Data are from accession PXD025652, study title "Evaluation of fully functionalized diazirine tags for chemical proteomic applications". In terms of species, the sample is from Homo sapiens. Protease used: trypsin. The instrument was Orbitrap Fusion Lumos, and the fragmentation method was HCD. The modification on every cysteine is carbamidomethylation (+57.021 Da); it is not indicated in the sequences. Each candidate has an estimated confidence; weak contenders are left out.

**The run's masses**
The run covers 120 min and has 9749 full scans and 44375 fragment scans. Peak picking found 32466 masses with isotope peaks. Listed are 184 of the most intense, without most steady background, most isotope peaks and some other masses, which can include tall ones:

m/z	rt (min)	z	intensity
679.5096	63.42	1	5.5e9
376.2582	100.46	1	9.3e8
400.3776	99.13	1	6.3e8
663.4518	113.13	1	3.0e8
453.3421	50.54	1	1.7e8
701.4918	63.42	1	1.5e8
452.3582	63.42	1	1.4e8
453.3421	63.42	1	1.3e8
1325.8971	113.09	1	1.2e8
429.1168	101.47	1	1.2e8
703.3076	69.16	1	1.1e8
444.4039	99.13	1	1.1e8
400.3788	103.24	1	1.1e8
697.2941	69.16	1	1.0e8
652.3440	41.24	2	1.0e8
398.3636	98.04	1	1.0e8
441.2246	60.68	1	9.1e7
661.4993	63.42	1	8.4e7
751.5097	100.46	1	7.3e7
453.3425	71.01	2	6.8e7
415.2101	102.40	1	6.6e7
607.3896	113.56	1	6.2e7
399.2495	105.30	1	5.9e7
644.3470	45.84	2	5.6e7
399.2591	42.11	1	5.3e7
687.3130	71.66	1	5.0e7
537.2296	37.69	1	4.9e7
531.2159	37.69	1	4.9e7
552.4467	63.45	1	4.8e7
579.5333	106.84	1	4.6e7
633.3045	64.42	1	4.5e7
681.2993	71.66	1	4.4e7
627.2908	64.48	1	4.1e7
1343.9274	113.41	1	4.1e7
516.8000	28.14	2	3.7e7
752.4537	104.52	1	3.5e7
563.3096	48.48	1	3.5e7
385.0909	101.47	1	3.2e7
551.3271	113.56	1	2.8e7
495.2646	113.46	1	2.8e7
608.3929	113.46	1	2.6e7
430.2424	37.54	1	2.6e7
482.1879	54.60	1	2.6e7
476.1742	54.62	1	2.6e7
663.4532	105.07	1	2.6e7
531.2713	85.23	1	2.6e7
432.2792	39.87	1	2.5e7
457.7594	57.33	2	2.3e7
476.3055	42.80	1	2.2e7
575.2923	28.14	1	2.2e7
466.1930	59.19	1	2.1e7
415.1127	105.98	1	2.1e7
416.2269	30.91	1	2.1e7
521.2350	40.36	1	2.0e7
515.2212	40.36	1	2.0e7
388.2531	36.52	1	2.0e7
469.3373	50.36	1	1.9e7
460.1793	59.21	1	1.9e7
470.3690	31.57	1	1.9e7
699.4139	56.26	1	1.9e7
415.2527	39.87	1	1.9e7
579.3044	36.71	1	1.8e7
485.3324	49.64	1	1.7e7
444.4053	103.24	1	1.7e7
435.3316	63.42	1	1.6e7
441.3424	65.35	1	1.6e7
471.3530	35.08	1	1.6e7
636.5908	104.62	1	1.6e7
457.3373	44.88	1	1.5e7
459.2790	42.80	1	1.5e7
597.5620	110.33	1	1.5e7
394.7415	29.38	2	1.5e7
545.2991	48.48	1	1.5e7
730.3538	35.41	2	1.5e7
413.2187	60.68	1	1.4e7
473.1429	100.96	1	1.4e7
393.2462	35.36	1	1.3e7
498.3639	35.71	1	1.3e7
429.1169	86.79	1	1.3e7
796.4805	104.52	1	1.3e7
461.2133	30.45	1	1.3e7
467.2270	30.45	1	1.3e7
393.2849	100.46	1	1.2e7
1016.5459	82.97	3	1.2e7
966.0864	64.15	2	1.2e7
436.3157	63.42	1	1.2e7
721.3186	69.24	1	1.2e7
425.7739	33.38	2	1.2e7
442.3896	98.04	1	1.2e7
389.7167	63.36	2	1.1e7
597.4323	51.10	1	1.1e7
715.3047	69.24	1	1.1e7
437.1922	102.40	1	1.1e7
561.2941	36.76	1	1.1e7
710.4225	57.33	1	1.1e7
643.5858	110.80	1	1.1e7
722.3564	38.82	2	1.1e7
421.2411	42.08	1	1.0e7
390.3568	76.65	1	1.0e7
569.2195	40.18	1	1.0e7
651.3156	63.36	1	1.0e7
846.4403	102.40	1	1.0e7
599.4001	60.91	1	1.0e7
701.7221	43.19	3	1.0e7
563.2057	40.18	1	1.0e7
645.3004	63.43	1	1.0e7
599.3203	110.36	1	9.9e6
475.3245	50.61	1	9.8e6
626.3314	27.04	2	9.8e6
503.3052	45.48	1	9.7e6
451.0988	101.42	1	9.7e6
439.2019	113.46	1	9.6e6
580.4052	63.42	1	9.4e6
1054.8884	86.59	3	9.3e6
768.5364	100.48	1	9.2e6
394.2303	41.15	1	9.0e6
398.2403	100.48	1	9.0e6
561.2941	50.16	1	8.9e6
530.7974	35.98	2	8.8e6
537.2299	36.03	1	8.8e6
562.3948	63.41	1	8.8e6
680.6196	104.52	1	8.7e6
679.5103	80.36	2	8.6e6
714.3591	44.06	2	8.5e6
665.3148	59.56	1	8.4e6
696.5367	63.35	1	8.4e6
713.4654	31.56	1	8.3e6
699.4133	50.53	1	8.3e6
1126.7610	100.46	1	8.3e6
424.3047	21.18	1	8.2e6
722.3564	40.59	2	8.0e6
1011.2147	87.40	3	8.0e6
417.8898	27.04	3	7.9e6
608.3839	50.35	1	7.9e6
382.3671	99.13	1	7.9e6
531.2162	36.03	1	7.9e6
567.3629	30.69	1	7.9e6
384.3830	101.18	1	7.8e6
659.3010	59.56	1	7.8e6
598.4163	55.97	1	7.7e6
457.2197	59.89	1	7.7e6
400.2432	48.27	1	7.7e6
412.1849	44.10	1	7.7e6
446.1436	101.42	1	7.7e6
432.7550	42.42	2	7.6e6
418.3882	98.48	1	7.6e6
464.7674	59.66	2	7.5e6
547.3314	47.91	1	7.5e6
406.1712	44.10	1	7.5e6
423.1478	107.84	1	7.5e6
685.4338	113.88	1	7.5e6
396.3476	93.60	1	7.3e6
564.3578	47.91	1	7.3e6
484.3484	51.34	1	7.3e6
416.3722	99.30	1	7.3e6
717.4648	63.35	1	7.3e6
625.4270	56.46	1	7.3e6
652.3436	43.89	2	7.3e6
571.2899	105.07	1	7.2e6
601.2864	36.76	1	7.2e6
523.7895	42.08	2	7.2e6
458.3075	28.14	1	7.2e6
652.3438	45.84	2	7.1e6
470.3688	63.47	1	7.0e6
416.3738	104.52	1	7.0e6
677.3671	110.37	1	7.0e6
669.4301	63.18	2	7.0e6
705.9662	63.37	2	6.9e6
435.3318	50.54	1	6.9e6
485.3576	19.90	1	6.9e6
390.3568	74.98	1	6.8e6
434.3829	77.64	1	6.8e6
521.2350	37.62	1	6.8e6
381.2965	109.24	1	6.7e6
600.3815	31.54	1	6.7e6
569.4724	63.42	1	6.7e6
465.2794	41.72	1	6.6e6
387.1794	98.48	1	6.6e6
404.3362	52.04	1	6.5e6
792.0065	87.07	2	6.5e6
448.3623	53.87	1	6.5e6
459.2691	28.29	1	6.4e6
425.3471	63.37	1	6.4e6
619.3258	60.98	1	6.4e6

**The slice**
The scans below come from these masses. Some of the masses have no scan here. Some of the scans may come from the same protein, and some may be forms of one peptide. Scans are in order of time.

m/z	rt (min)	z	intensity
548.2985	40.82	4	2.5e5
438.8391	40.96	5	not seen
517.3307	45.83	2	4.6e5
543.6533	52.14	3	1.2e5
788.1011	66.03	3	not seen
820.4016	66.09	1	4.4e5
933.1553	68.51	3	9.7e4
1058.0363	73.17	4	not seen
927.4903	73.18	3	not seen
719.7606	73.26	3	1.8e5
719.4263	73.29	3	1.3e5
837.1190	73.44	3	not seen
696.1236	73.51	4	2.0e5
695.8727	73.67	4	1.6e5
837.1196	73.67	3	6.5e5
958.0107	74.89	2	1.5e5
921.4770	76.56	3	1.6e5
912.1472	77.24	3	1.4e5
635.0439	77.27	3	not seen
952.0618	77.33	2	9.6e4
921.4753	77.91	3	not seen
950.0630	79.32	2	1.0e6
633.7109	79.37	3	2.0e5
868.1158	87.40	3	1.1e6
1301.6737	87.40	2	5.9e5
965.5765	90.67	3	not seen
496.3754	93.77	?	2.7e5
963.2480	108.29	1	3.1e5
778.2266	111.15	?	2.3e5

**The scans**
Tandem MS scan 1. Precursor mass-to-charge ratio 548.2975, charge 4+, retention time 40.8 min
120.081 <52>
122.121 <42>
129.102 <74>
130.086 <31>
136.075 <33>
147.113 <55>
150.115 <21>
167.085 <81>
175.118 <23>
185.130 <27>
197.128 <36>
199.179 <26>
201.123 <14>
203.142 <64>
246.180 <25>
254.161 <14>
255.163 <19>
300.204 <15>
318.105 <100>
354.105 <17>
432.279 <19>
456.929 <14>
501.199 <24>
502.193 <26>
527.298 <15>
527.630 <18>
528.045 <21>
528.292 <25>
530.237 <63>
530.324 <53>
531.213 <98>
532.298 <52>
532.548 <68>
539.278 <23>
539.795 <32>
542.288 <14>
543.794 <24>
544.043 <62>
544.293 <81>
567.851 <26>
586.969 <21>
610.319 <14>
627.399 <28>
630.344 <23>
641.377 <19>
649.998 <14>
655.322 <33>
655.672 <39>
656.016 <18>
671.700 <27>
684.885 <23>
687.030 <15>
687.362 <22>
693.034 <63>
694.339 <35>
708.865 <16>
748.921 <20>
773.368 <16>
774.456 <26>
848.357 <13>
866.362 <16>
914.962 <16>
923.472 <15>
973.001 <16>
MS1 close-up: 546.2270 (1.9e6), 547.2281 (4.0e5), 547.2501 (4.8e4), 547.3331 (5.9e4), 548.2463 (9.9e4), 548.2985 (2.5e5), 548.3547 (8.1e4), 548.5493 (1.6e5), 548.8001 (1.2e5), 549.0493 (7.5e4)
Best candidate: IIRPFFLKHESQM(+15.99)DSVVK - 0.99
Annotated peaks:
mz,ion
120.08,immonium F
129.10,y1-H2O
130.09,y1-NH3
147.11,y1
199.18,a2
246.18,y2
432.28,y4
456.93,b11^3
532.30,precursor-CH4SO^4
532.55,precursor-CH4SO^4 M+1
543.79,precursor-H2O^4
544.04,precursor-NH3^4
544.29,precursor-NH3^4 M+1
567.85,b9-H2O^2
586.97,b14^3
627.40,b5
630.34,y6-CH4SO
641.38,b10^2
684.89,b11^2
693.03,y17^3
694.34,y6
708.87,y12^2
748.92,b12^2
774.46,b6
914.96,b15-NH3^2
923.47,b15^2
973.00,b16^2

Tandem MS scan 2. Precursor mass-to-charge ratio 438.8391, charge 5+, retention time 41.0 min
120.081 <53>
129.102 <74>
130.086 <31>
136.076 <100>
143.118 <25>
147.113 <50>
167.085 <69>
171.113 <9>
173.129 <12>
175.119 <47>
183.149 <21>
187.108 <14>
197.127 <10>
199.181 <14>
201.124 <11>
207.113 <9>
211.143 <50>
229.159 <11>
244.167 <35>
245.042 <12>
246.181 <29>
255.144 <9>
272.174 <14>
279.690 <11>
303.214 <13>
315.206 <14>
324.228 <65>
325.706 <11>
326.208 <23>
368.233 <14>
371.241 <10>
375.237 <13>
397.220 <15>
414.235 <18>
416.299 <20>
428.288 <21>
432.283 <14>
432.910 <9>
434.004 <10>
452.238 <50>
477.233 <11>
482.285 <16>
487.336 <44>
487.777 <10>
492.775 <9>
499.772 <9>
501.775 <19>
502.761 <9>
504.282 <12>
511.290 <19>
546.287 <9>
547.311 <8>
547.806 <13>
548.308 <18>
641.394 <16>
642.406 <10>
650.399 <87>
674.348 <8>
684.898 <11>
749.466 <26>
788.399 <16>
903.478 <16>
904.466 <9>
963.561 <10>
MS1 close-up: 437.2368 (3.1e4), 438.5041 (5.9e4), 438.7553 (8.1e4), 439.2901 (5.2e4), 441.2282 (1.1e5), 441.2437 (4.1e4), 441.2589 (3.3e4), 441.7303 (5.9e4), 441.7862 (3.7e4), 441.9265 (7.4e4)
Same neutral mass as scan 1, at another charge and at about the same time. Shared peaks include scan 1's b11^2, y1, y2 and y4.
Best candidate: IIRPFFLKHESQM(+15.99)DSVVK - 0.90
Annotated peaks:
mz,ion
120.08,immonium F
129.10,y1-H2O
130.09,y1-NH3
147.11,y1
173.13,y3^2
199.18,a2
229.16,y2-NH3
246.18,y2
432.28,y4
547.31,y5
684.90,b11^2
904.47,y15^2

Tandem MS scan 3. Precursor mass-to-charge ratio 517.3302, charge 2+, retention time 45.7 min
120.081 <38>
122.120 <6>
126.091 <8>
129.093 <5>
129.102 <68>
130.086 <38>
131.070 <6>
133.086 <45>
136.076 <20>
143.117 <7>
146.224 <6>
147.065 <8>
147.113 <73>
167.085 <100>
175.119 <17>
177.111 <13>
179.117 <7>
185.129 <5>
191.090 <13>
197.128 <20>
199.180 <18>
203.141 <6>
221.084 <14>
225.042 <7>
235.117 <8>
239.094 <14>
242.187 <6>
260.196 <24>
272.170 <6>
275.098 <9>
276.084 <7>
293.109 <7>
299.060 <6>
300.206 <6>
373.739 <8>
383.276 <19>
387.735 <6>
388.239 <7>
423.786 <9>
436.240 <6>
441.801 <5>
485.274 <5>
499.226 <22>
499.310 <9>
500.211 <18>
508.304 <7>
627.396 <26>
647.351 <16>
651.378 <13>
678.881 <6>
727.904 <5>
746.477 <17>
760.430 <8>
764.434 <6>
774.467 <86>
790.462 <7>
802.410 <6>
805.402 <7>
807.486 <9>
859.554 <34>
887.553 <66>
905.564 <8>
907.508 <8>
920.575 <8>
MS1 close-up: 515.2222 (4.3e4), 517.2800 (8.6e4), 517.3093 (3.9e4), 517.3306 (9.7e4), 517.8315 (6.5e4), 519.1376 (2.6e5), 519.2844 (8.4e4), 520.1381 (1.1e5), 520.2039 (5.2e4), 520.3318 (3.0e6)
Against scan 1, this peptide measures about 1156.52 Da lighter. Recurring here: scan 1's b5, b6 and y1.
Best candidate: IIRPFFLK - 0.99
Annotated peaks:
mz,ion
120.08,immonium F
129.10,y1-H2O
130.09,y1-NH3
147.11,y1
199.18,a2
242.19,y2-H2O
260.20,y2
383.28,b3
387.74,b6^2
627.40,b5
651.38,y5
774.47,b6
790.46,y6-NH3
807.49,y6
859.55,a7
887.55,b7
920.58,y7

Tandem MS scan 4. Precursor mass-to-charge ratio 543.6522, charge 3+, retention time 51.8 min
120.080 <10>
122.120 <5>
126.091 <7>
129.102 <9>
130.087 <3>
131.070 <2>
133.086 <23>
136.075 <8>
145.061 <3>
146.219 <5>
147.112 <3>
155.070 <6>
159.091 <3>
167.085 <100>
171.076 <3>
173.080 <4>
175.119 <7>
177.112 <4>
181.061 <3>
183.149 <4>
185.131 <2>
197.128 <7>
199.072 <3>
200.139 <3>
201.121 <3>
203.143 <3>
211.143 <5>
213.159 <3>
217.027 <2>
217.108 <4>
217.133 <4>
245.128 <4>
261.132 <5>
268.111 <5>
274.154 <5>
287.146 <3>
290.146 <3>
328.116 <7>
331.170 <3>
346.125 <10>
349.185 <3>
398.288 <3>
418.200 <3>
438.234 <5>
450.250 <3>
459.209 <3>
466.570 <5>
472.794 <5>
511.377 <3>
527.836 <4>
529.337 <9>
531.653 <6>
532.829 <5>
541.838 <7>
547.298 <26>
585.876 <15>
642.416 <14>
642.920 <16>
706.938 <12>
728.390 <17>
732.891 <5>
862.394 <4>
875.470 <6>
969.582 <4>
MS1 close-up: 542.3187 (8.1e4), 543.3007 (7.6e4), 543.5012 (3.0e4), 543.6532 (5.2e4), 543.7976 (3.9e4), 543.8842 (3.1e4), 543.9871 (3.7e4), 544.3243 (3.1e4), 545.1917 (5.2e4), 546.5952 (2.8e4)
Best candidate: (+27.99)-STELLIRKLPFQR - 0.85
Annotated peaks:
mz,ion
120.08,immonium F
175.12,y1
199.07,b2-H2O
274.15,y4^2
328.12,b3-H2O
346.13,b3
398.29,int. IRK
450.25,y3
459.21,b4
472.79,y7^2
529.34,y8^2
532.83,b9-H2O^2
541.84,b9^2
547.30,y4
585.88,y9^2
642.42,y10^2
642.92,y10^2 M+1
706.94,y11^2
969.58,b8

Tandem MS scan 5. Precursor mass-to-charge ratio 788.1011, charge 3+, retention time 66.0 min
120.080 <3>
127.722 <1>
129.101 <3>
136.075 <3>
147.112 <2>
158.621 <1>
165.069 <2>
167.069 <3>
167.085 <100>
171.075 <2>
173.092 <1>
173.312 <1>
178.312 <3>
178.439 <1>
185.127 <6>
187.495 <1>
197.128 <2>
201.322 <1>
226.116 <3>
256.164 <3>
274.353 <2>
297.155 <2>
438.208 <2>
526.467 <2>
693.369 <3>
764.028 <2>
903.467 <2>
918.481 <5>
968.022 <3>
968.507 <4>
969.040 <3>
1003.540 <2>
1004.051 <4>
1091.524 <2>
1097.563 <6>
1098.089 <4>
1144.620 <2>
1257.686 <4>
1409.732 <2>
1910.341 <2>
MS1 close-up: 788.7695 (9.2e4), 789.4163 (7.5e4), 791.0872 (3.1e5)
Best candidate: LAATAVGGGFFLLQLANHTGYIK - 0.90
Annotated peaks:
mz,ion
120.08,immonium F
129.10,y1-H2O
136.08,immonium Y
147.11,y1
185.13,b2
256.16,b3
903.47,y8
918.48,y17^2
968.02,y18^2
1003.54,y19^2
1257.69,y11

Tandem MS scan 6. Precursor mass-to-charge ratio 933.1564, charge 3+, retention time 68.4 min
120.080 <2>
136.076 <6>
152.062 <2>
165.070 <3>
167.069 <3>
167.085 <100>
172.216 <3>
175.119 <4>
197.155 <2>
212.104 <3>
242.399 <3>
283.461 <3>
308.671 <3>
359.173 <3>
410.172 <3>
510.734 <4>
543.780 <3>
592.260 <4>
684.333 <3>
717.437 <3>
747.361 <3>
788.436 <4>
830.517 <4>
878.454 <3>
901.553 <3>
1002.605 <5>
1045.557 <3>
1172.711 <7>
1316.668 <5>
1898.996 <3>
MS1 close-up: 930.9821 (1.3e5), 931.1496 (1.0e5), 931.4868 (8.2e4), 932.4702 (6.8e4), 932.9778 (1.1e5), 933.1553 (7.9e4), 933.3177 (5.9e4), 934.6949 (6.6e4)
Best candidate: DRIHSTYM(+15.99)YLAGSIGLTALSAIAISR via the M+1 peak - 0.90
Annotated peaks:
mz,ion
136.08,immonium Y
175.12,y1
510.73,b8^2
592.26,b9^2
684.33,b11^2
717.44,y7
747.36,b13-H2O^2
830.52,y8
901.55,y9
1002.61,y10
1172.71,y12

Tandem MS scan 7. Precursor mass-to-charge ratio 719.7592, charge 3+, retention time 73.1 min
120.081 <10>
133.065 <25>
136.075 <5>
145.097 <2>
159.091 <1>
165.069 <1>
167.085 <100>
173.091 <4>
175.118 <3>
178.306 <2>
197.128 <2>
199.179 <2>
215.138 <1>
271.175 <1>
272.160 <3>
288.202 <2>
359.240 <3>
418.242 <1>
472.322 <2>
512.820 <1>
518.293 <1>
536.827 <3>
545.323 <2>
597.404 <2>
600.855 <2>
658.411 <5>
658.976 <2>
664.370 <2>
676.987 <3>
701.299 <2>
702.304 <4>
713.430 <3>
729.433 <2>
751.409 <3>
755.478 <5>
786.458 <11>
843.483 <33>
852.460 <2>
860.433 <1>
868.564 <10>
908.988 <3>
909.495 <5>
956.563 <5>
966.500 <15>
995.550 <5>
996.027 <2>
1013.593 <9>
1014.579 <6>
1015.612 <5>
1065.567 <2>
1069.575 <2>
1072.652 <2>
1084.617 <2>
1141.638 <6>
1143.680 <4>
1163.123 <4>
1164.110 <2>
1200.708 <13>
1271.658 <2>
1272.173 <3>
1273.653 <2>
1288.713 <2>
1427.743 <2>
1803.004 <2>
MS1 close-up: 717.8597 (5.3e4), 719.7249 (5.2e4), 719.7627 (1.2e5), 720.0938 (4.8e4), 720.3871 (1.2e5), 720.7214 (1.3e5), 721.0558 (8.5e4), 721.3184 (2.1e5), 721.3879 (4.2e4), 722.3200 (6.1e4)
Best candidate: TRLLITGLFGAGLGGAWLALR via the M+1 peak - 0.98
Annotated peaks:
mz,ion
120.08,immonium F
159.09,immonium W
175.12,y1
271.18,y2-NH3
272.16,int. ITG
288.20,y2
359.24,y3
472.32,y4
536.83,b10^2
597.40,b5
600.86,b12^2
658.41,y5
713.43,precursor-H2O^3
729.43,y6
755.48,b7
786.46,y7
843.48,y8
868.56,b8
956.56,y9
1013.59,y10
1015.61,b9
1072.65,b10
1084.62,y11
1141.64,y12
1143.68,b11
1200.71,b12
1288.71,y13

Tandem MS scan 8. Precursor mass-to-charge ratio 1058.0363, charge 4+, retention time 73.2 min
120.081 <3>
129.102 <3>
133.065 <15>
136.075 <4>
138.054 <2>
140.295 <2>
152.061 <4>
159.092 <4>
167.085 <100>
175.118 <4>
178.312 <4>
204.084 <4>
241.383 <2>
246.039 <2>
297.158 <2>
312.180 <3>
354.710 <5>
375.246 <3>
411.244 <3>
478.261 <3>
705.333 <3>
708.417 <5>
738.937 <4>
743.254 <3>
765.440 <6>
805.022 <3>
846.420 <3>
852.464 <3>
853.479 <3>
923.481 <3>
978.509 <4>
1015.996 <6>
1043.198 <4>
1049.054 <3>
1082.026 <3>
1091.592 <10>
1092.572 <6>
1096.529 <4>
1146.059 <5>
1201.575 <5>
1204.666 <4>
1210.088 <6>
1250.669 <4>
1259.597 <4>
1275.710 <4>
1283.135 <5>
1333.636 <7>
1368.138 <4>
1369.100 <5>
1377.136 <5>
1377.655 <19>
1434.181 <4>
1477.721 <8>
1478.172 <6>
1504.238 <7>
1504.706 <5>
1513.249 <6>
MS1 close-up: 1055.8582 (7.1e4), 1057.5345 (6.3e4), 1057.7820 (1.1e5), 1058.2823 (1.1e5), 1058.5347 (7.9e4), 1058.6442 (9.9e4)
Best candidate: KYSVWIGGSILASLSTFQQMWISKQEYDESGPSIVHR via the M+1 peak - 0.80
Annotated peaks:
mz,ion
120.08,immonium F
136.08,immonium Y
159.09,immonium W
175.12,y1
312.18,y2
354.71,y6^2
411.24,y3
478.26,b4
708.42,y6
765.44,y7
852.46,y8
978.51,b9
1016.00,y17^2
1091.59,b10
1096.53,y10
1204.67,b11
1259.60,y11
1275.71,b12
1283.14,y21^2
1333.64,y22^2
1368.14,y23-H2O^2
1377.14,y23^2
1504.24,y26-NH3^2

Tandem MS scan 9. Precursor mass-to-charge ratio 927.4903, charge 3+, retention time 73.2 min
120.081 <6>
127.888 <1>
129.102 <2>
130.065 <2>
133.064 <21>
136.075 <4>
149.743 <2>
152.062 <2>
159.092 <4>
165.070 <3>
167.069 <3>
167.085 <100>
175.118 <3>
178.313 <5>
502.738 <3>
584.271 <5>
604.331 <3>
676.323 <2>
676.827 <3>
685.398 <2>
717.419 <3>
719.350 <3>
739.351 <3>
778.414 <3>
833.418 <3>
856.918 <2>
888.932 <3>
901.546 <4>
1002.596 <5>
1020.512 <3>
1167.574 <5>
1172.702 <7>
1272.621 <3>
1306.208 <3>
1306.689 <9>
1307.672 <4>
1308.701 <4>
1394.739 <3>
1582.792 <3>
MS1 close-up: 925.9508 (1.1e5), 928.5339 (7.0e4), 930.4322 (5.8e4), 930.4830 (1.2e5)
Best candidate: DRIHSTYMYLAGSIGLTALSAIAISR - 0.90
Annotated peaks:
mz,ion
136.08,immonium Y
175.12,y1
502.74,b8^2
584.27,b9^2
676.32,b11^2
676.83,b11^2 M+1
717.42,y7
739.35,b13-H2O^2
833.42,b15^2
901.55,y9
1002.60,y10
1172.70,y12

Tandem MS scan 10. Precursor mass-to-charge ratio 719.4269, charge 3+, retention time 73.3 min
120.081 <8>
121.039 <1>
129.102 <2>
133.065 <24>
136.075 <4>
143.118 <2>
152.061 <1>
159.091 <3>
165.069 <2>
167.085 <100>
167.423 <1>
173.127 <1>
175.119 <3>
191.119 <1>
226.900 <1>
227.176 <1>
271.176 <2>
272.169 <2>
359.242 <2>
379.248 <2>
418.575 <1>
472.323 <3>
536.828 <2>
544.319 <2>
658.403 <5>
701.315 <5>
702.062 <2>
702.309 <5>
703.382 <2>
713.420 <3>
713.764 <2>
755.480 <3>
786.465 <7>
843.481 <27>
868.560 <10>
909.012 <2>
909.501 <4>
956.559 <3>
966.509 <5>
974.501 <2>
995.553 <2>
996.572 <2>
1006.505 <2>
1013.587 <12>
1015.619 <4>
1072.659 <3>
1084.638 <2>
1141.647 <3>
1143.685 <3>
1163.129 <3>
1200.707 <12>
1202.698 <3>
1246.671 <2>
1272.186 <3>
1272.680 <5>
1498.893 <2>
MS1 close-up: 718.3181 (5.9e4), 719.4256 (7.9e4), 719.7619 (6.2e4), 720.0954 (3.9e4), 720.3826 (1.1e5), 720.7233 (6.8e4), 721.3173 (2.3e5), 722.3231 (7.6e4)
Best candidate: TRLLITGLFGAGLGGAWLALR - 0.99
Annotated peaks:
mz,ion
120.08,immonium F
159.09,immonium W
175.12,y1
271.18,y2-NH3
359.24,y3
472.32,y4
536.83,b10^2
658.40,y5
713.42,precursor-H2O^3
755.48,b7
786.47,y7
843.48,y8
868.56,b8
956.56,y9
996.57,y10-NH3
1013.59,y10
1015.62,b9
1072.66,b10
1084.64,y11
1141.65,y12
1143.69,b11
1200.71,b12
1498.89,b16

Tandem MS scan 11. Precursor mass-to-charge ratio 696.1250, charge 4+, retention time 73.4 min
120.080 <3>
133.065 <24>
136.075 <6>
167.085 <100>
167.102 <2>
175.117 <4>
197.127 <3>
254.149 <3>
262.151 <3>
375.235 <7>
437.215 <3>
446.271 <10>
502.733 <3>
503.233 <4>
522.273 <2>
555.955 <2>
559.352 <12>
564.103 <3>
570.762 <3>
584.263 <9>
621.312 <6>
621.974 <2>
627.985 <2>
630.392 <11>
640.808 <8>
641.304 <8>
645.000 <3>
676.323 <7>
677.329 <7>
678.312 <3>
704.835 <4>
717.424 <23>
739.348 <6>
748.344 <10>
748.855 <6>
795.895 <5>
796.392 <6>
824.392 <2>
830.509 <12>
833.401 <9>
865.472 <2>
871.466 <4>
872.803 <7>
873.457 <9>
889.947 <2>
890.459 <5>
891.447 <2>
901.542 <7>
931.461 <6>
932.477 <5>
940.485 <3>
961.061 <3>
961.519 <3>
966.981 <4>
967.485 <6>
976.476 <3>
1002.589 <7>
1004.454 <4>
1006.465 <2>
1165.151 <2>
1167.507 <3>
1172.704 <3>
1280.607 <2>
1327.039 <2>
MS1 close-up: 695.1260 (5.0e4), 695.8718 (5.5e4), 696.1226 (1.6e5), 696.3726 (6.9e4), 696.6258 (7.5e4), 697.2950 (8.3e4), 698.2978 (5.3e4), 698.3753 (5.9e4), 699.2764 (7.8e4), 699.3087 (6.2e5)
Best candidate: DRIHSTYMYLAGSIGLTALSAIAISR via the M+1 peak - 0.99
Annotated peaks:
mz,ion
136.08,immonium Y
175.12,y1
262.15,y2
375.24,y3
437.22,b7^2
446.27,y4
502.73,b8^2
503.23,b8^2 M+1
522.27,b4
559.35,y5
584.26,b9^2
630.39,y6
640.81,b10^2
641.30,b10^2 M+1
676.32,b11^2
704.84,b12^2
717.42,y7
739.35,b13-H2O^2
748.34,b13^2
795.90,b14-H2O^2
796.39,b14-NH3^2
824.39,b15-H2O^2
830.51,y8
833.40,b15^2
889.95,b16^2
901.54,y9
931.46,b17-H2O^2
940.49,b17^2
966.98,b18-H2O^2
967.49,b18-NH3^2
1002.59,y10
1004.45,b8
1167.51,b9
1172.70,y12
1280.61,b10

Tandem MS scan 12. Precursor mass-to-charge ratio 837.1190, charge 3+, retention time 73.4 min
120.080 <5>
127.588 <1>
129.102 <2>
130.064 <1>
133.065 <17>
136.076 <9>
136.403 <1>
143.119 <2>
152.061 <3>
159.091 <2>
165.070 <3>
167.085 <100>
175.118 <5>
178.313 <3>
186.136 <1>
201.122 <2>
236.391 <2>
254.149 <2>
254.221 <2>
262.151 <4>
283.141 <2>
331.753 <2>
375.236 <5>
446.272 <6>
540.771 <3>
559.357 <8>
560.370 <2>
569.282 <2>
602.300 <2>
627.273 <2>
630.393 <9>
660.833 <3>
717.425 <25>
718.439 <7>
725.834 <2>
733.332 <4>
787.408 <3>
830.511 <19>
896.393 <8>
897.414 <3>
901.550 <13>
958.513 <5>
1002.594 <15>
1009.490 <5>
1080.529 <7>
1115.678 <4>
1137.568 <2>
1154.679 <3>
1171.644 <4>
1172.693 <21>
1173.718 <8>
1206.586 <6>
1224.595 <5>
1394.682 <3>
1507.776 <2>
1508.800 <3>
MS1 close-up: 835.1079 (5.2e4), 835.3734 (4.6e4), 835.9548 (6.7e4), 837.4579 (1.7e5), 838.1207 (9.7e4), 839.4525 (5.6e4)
Compared with scan 9, this peptide measures about 271.11 Da lighter. The peaks in common include scan 9's y1, y7, y9, y10 and y12. Moved by the same mass, divided by the ion's charge: scan 9's b11^2 to 540.77 (b9^2 here).
Best candidate: IHSTYMYLAGSIGLTALSAIAISR - 0.99
Annotated peaks:
mz,ion
136.08,immonium Y
175.12,y1
201.12,int. SI
262.15,y2
375.24,y3
446.27,y4
540.77,b9^2
559.36,y5
569.28,b10^2
602.30,b5
630.39,y6
717.43,y7
733.33,b6
830.51,y8
896.39,b7
901.55,y9
1002.59,y10
1009.49,b8
1080.53,b9
1115.68,y11
1154.68,y12-H2O
1172.69,y12
1224.60,b11
1394.68,b13
1507.78,b14

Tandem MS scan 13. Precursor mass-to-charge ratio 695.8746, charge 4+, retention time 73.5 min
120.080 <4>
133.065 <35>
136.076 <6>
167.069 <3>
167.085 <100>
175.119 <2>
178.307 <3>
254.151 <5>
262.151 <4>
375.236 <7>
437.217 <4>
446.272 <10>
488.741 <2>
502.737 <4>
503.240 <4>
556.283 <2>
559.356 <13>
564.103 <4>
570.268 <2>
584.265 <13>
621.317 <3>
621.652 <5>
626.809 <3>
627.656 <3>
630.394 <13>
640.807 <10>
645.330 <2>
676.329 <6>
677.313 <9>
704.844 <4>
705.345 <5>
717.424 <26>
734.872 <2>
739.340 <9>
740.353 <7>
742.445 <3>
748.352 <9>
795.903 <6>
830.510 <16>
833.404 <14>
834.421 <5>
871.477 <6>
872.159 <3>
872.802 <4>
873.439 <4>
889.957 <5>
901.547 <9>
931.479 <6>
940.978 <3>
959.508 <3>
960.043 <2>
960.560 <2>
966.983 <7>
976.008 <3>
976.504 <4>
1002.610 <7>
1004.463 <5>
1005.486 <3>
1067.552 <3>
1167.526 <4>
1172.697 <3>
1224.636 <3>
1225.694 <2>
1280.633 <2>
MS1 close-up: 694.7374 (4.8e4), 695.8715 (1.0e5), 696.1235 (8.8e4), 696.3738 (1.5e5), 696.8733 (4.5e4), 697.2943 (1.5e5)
The same neutral mass as scan 9, at another charge and at about the same time. Shared peaks include scan 9's b9^2, b11^2, b15^2, y1, y7, y9, y10 and y12.
Best candidate: DRIHSTYMYLAGSIGLTALSAIAISR - 0.99
Annotated peaks:
mz,ion
136.08,immonium Y
175.12,y1
262.15,y2
375.24,y3
437.22,b7^2
446.27,y4
502.74,b8^2
503.24,b8^2 M+1
559.36,y5
584.27,b9^2
630.39,y6
640.81,b10^2
676.33,b11^2
704.84,b12^2
705.35,b12^2 M+1
717.42,y7
739.34,b13-H2O^2
748.35,b13^2
795.90,b14-H2O^2
830.51,y8
833.40,b15^2
889.96,b16^2
901.55,y9
931.48,b17-H2O^2
966.98,b18-H2O^2
1002.61,y10
1004.46,b8
1067.55,b20-NH3^2
1167.53,b9
1172.70,y12

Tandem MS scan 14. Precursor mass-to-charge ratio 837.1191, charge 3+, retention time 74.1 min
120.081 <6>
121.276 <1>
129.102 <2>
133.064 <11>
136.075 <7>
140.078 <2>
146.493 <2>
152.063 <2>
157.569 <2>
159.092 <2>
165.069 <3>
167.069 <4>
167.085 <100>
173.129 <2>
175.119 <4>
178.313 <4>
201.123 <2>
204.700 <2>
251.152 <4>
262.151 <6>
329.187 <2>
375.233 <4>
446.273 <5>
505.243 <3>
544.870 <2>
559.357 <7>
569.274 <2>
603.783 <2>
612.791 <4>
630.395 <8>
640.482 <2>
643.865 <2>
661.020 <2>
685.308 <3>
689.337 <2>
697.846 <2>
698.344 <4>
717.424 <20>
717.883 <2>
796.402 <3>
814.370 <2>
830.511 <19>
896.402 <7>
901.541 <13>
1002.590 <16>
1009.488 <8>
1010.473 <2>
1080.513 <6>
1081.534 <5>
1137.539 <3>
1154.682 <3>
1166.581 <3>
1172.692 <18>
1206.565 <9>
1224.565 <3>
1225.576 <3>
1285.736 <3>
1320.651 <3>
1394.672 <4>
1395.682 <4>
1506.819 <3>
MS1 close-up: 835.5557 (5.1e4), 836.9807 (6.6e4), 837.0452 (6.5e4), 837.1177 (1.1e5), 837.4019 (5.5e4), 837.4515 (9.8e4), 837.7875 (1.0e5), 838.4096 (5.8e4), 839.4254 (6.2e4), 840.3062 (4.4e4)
Same precursor as scan 12. Shared peaks include that scan's y4, y5, y6, y7, y8, y9, y10 and y12.
Best candidate: IHSTYMYLAGSIGLTALSAIAISR - 0.99
Annotated peaks:
mz,ion
136.08,immonium Y
173.13,int. SI-CO
175.12,y1
201.12,int. SI
251.15,b2
262.15,y2
375.23,y3
446.27,y4
505.24,b8^2
559.36,y5
569.27,b10^2
603.78,b11-H2O^2
612.79,b11^2
630.40,y6
697.85,b13^2
698.34,b13^2 M+1
717.42,y7
830.51,y8
896.40,b7
901.54,y9
1002.59,y10
1009.49,b8
1080.51,b9
1137.54,b10
1154.68,y12-H2O
1172.69,y12
1206.57,b11-H2O
1224.57,b11
1225.58,b11 M+1
1394.67,b13
1395.68,b13 M+1

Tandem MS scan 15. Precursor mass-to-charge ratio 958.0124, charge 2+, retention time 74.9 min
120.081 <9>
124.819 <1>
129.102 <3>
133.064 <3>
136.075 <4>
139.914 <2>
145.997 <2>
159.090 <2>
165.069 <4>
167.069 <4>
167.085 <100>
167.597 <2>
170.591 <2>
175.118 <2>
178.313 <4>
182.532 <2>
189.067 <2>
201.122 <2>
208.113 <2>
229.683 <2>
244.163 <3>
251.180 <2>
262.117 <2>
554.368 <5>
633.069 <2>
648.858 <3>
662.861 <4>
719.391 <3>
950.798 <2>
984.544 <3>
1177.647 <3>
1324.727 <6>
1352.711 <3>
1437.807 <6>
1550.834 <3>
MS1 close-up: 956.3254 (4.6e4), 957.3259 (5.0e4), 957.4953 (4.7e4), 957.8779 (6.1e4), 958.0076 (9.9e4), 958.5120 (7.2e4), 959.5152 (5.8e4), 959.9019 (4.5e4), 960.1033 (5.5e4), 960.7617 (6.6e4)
Best candidate: KNVLVTGGFFGGFLLGMAS - 0.60
Annotated peaks:
mz,ion
120.08,immonium F
554.37,b5
662.86,b13^2
719.39,b14^2
1177.65,b12
1324.73,b13
1437.81,b14

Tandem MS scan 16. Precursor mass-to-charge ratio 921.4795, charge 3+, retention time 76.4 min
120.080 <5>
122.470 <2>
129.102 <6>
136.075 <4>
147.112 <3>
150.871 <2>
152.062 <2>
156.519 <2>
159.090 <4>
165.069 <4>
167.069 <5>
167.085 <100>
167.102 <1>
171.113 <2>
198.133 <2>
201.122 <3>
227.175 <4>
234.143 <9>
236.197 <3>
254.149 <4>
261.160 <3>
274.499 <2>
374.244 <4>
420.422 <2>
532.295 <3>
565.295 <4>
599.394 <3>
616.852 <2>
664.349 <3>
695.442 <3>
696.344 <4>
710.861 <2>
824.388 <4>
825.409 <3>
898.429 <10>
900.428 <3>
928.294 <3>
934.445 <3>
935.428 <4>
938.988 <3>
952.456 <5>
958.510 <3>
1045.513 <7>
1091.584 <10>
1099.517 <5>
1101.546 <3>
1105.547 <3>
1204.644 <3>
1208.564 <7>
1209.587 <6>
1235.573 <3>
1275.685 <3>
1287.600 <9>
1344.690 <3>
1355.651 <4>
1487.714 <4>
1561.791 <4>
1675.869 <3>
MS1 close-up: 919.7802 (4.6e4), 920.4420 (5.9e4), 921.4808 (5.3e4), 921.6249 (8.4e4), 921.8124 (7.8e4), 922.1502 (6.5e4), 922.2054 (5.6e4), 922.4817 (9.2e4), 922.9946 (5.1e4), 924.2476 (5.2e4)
Best candidate: KYSVWIGGSILASLSTFQQMW(+31.99)ISK - 0.40
Annotated peaks:
mz,ion
120.08,immonium F
129.10,y1-H2O
136.08,immonium Y
147.11,y1
159.09,immonium W
234.14,y2
565.30,y4
664.35,b5
696.34,y5
824.39,y6
934.45,y7-H2O
935.43,y7-NH3
952.46,y7
1091.58,b10
1099.52,y8
1275.69,b12
1287.60,y10
1487.71,y12

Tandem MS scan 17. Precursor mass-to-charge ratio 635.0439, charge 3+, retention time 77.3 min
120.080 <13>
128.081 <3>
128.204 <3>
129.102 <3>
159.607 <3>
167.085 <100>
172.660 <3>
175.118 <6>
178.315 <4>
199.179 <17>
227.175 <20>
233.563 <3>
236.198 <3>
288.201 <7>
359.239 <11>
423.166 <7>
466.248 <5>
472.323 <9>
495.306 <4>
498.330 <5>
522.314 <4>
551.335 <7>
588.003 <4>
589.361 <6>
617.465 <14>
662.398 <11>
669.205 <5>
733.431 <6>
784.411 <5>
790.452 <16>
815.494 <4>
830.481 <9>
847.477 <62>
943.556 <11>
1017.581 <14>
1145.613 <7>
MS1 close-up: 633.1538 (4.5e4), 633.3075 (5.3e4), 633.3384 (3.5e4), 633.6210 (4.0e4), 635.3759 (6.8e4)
Relative to scan 10, this peptide measures about 253.15 Da lighter. The peaks in common include that scan's y1, y3 and y4.
Best candidate: LLITGLFGAGLGGAW(+3.99)LALR - 0.90
Annotated peaks:
mz,ion
120.08,immonium F
175.12,y1
199.18,a2
227.18,b2
288.20,y2
359.24,y3
472.32,y4
498.33,b5
662.40,y5
733.43,y6
790.45,y7
815.49,b8
847.48,y8
943.56,b10
1017.58,y10

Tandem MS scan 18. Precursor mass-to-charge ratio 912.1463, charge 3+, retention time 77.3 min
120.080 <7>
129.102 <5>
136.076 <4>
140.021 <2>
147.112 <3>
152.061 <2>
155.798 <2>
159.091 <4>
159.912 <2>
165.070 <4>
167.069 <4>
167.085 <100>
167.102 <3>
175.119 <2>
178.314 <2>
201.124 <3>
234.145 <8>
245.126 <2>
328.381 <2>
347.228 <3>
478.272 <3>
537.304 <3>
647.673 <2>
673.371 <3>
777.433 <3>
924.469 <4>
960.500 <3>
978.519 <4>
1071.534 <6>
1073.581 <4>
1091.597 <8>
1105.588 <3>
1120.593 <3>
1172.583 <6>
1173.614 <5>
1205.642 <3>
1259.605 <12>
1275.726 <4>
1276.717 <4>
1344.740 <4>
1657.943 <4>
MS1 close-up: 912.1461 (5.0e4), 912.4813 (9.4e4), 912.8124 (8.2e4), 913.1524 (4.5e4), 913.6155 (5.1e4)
Best candidate: KYSVWIGGSILASLSTFQQMW(+3.99)ISK - 0.90
Annotated peaks:
mz,ion
120.08,immonium F
129.10,y1-H2O
136.08,immonium Y
147.11,y1
159.09,immonium W
234.15,y2
347.23,y3
478.27,b4
537.30,y4
673.37,b13-NH3^2
777.43,b6
924.47,y7
960.50,b9-H2O
978.52,b9
1071.53,y8
1073.58,b10-H2O
1091.60,b10
1120.59,y20-NH3^2
1172.58,y9
1259.61,y10
1275.73,b12
1344.74,b13-H2O

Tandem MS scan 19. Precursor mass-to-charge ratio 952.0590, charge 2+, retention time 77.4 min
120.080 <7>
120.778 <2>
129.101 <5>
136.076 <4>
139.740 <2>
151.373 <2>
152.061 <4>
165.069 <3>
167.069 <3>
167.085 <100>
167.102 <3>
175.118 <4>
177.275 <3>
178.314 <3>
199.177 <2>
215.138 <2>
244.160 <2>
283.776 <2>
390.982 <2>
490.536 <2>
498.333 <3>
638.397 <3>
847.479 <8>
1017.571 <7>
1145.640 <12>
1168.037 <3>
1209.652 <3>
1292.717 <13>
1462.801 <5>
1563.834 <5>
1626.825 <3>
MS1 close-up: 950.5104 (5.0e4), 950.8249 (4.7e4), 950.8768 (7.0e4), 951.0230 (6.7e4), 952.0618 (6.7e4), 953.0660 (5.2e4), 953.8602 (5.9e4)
Best candidate: LLITGLFGAGLGGAW(+3.99)LALR - 0.35
Annotated peaks:
mz,ion
120.08,immonium F
175.12,y1
199.18,a2
498.33,b5
847.48,y8
1017.57,y10
1145.64,y12
1292.72,y13
1462.80,y15
1563.83,y16

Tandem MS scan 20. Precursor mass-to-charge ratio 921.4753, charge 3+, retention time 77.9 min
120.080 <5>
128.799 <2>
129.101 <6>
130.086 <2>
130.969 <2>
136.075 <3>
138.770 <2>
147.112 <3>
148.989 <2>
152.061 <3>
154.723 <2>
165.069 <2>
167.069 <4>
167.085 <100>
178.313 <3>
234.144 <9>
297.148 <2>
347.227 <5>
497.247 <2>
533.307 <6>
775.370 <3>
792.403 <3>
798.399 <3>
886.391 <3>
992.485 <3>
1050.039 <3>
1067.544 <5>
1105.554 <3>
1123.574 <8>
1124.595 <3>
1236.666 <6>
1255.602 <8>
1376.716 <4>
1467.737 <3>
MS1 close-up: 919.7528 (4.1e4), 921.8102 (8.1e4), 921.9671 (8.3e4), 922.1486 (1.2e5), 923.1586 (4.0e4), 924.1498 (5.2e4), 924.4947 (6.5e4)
Best candidate: KYSVW(+31.99)IGGSILASLSTFQQMWISK - 0.35
Annotated peaks:
mz,ion
120.08,immonium F
129.10,y1-H2O
130.09,y1-NH3
136.08,immonium Y
147.11,y1
234.14,y2
347.23,y3
533.31,y4
792.40,y6
992.49,b9-H2O
1050.04,b19^2
1105.55,b10-H2O
1123.57,b10
1236.67,b11
1255.60,y10
1376.72,b13-H2O

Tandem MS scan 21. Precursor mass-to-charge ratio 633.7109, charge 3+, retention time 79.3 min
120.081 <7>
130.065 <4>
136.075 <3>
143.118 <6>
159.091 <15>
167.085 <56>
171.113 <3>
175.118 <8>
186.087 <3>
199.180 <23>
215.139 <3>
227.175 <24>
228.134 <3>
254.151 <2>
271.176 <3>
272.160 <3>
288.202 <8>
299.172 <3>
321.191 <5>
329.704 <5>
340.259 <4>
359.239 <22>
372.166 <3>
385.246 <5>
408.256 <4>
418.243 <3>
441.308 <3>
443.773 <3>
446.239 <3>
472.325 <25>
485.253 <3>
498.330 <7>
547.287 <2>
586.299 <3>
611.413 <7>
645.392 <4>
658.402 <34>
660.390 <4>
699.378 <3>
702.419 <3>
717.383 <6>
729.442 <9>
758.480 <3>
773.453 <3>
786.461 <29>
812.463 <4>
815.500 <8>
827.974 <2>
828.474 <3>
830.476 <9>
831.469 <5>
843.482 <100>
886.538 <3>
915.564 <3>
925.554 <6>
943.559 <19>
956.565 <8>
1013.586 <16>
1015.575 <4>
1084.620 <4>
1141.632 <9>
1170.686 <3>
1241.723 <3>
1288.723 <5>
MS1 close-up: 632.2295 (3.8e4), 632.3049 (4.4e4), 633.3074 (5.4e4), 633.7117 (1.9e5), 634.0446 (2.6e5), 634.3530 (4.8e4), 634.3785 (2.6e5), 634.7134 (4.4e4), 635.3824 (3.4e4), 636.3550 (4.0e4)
Relative to scan 17, the neutral mass is about 4.00 Da lighter. Shared peaks include scan 17's b2, b5, b8, b10, y1, y2, y3 and y4. Shifted by that mass: scan 17's y5 to 658.40, y6 to 729.44, y7 to 786.46, y8 to 843.48, y10 to 1013.59.
Best candidate: LLITGLFGAGLGGAWLALR - 0.99
Annotated peaks:
mz,ion
120.08,immonium F
143.12,int. GL-CO
159.09,immonium W
171.11,int. GL
175.12,y1
186.09,int. GAG
199.18,a2
215.14,int. IT
227.18,b2
228.13,int. GLG
254.15,int. ITG-H2O
271.18,y2-NH3
272.16,int. ITG
288.20,y2
299.17,int. GAGL
321.19,y5-NH3^2
329.70,y5^2
340.26,b3
359.24,y3
372.17,int. GGAW
385.25,int. LITG
441.31,b4
472.33,y4
498.33,b5
611.41,b6
658.40,y5
729.44,y6
758.48,b7
786.46,y7
815.50,b8
827.97,y17-H2O^2
828.47,y17-H2O^2 M+1
843.48,y8
886.54,b9
915.56,a10
925.55,b10-H2O
943.56,b10
956.57,y9
1013.59,y10
1084.62,y11
1170.69,b13
1241.72,b14
1288.72,y13

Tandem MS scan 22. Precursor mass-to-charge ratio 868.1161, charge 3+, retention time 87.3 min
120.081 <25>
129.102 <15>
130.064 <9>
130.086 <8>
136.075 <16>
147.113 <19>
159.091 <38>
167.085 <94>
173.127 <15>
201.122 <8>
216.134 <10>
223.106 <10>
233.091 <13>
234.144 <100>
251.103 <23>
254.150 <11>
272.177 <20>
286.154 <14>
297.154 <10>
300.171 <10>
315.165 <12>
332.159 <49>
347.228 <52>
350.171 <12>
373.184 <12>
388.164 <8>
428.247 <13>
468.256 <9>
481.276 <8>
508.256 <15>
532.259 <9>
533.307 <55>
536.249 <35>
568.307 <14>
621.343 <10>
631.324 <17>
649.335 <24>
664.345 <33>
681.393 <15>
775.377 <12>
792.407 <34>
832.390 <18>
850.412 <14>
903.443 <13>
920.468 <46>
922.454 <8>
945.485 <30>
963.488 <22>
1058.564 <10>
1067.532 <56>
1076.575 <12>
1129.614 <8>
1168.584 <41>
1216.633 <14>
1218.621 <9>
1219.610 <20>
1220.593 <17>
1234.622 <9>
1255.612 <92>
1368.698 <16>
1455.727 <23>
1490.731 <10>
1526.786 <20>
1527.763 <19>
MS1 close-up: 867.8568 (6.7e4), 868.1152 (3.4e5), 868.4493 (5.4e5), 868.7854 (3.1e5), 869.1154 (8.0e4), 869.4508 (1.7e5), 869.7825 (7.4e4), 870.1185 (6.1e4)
Against scan 18, this peptide measures about 132.09 Da lighter. Recurring here: scan 18's y1, y2 and y3.
Best candidate: YSVWIGGSILASLSTFQQMWISK - 0.99
Annotated peaks:
mz,ion
120.08,immonium F
129.10,y1-H2O
130.09,y1-NH3
136.08,immonium Y
147.11,y1
159.09,immonium W
173.13,int. SI-CO
201.12,int. SI
216.13,y2-H2O
223.11,a2
233.09,b2-H2O
234.14,y2
251.10,b2
272.18,int. WI-CO
286.15,int. VW
300.17,int. WI
315.17,int. IGGS
332.16,b3-H2O
347.23,y3
350.17,b3
373.18,int. SVW
388.16,int. QQM
508.26,a4
533.31,y4
536.25,b4
621.34,a5
631.32,b5-H2O
649.34,b5
664.35,y5
775.38,y6-NH3
792.41,y6
832.39,b8-H2O
850.41,b8
903.44,y7-NH3
920.47,y7
945.49,b9-H2O
963.49,b9
1058.56,b10-H2O
1067.53,y8
1076.58,b10
1168.58,y9
1216.63,b12-H2O
1255.61,y10
1368.70,y11
1455.73,y12

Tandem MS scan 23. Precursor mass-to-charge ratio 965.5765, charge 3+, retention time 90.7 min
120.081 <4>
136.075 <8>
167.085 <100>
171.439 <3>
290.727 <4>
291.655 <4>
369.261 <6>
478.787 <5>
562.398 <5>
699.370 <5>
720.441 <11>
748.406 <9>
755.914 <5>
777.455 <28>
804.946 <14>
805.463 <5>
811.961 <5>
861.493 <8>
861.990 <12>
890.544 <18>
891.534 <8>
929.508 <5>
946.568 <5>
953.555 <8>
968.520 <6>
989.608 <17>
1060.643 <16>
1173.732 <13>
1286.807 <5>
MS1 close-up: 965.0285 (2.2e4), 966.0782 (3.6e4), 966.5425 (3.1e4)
Best candidate: VIRPPNYAGPLM(+15.99)LGLLLAVIGGLVYLR - 0.90
Annotated peaks:
mz,ion
136.08,immonium Y
369.26,b3
720.44,y6
748.41,b14^2
777.46,y7
804.95,b15^2
861.49,b16^2
861.99,b16^2 M+1
890.54,y8
953.56,b18^2
968.52,b9
989.61,y9
1060.64,y10
1173.73,y11
1286.81,y12

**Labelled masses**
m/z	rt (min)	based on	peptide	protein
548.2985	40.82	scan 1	IIRPFFLKHESQM(+15.99)DSVVK	REEP5
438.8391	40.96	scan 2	IIRPFFLKHESQM(+15.99)DSVVK	REEP5
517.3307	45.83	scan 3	IIRPFFLK	REEP5
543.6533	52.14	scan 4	(+27.99)-STELLIRKLPFQR	H3-3A (or a close relative)
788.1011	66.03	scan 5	LAATAVGGGFFLLQLANHTGYIK	FUNDC2
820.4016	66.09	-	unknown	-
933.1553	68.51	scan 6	DRIHSTYM(+15.99)YLAGSIGLTALSAIAISR via the M+1 peak	GHITM
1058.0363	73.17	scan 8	KYSVWIGGSILASLSTFQQMWISKQEYDESGPSIVHR via the M+1 peak (uncertain)	ACTG1 (or a close relative), if the peptide is right
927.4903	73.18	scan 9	DRIHSTYMYLAGSIGLTALSAIAISR	GHITM
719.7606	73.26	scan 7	TRLLITGLFGAGLGGAWLALR via the M+1 peak	SCO2
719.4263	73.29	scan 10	TRLLITGLFGAGLGGAWLALR	SCO2
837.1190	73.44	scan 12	IHSTYMYLAGSIGLTALSAIAISR	GHITM
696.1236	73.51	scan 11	DRIHSTYMYLAGSIGLTALSAIAISR via the M+1 peak	GHITM
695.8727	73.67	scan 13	DRIHSTYMYLAGSIGLTALSAIAISR	GHITM
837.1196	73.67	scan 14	IHSTYMYLAGSIGLTALSAIAISR	GHITM
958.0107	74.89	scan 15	KNVLVTGGFFGGFLLGMAS (uncertain)	FUNDC2, if the peptide is right
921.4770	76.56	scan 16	KYSVWIGGSILASLSTFQQMW(+31.99)ISK (only a guess)	ACTG1 (or a close relative), if the peptide is right
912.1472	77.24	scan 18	KYSVWIGGSILASLSTFQQMW(+3.99)ISK	ACTG1 (or a close relative)
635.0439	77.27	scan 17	LLITGLFGAGLGGAW(+3.99)LALR	SCO2
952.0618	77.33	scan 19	LLITGLFGAGLGGAW(+3.99)LALR (only a guess)	SCO2, if the peptide is right
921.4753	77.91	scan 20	KYSVW(+31.99)IGGSILASLSTFQQMWISK (only a guess)	ACTG1 (or a close relative), if the peptide is right
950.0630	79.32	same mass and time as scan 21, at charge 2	LLITGLFGAGLGGAWLALR	SCO2
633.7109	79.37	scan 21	LLITGLFGAGLGGAWLALR	SCO2
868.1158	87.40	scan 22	YSVWIGGSILASLSTFQQMWISK	ACTG1 (or a close relative)
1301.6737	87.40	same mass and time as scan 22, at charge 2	YSVWIGGSILASLSTFQQMWISK	ACTG1 (or a close relative)
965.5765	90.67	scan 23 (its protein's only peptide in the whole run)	VIRPPNYAGPLM(+15.99)LGLLLAVIGGLVYLR	MAGT1 (rests on one peptide)
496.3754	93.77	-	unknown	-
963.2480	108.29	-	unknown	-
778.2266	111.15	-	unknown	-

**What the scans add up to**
- Scans 1, 2 and 3: 2 peptides of Receptor expression-enhancing protein 5 (REEP5, Q00765). These scans cover residues 140-157 of its 189 residues.
- Scans 6, 9, 11, 12, 13 and 14: 2 peptides of Growth hormone-inducible transmembrane protein (GHITM, Q9H3K2). These scans cover residues 122-147 of its 345 residues.
- Scans 7, 10, 17 and 21: 2 peptides of Protein SCO2 homolog, mitochondrial (SCO2, O43819). These scans cover residues 59-79 of its 266 residues. Scan 19 may belong here too.
- Scans 18 and 22: 2 peptides of Actin, cytoplasmic 2 (ACTG1, P63261). These scans cover residues 336-359 of its 375 residues. Each could also come from a close relative. Scans 8, 16 and 20 may belong here too.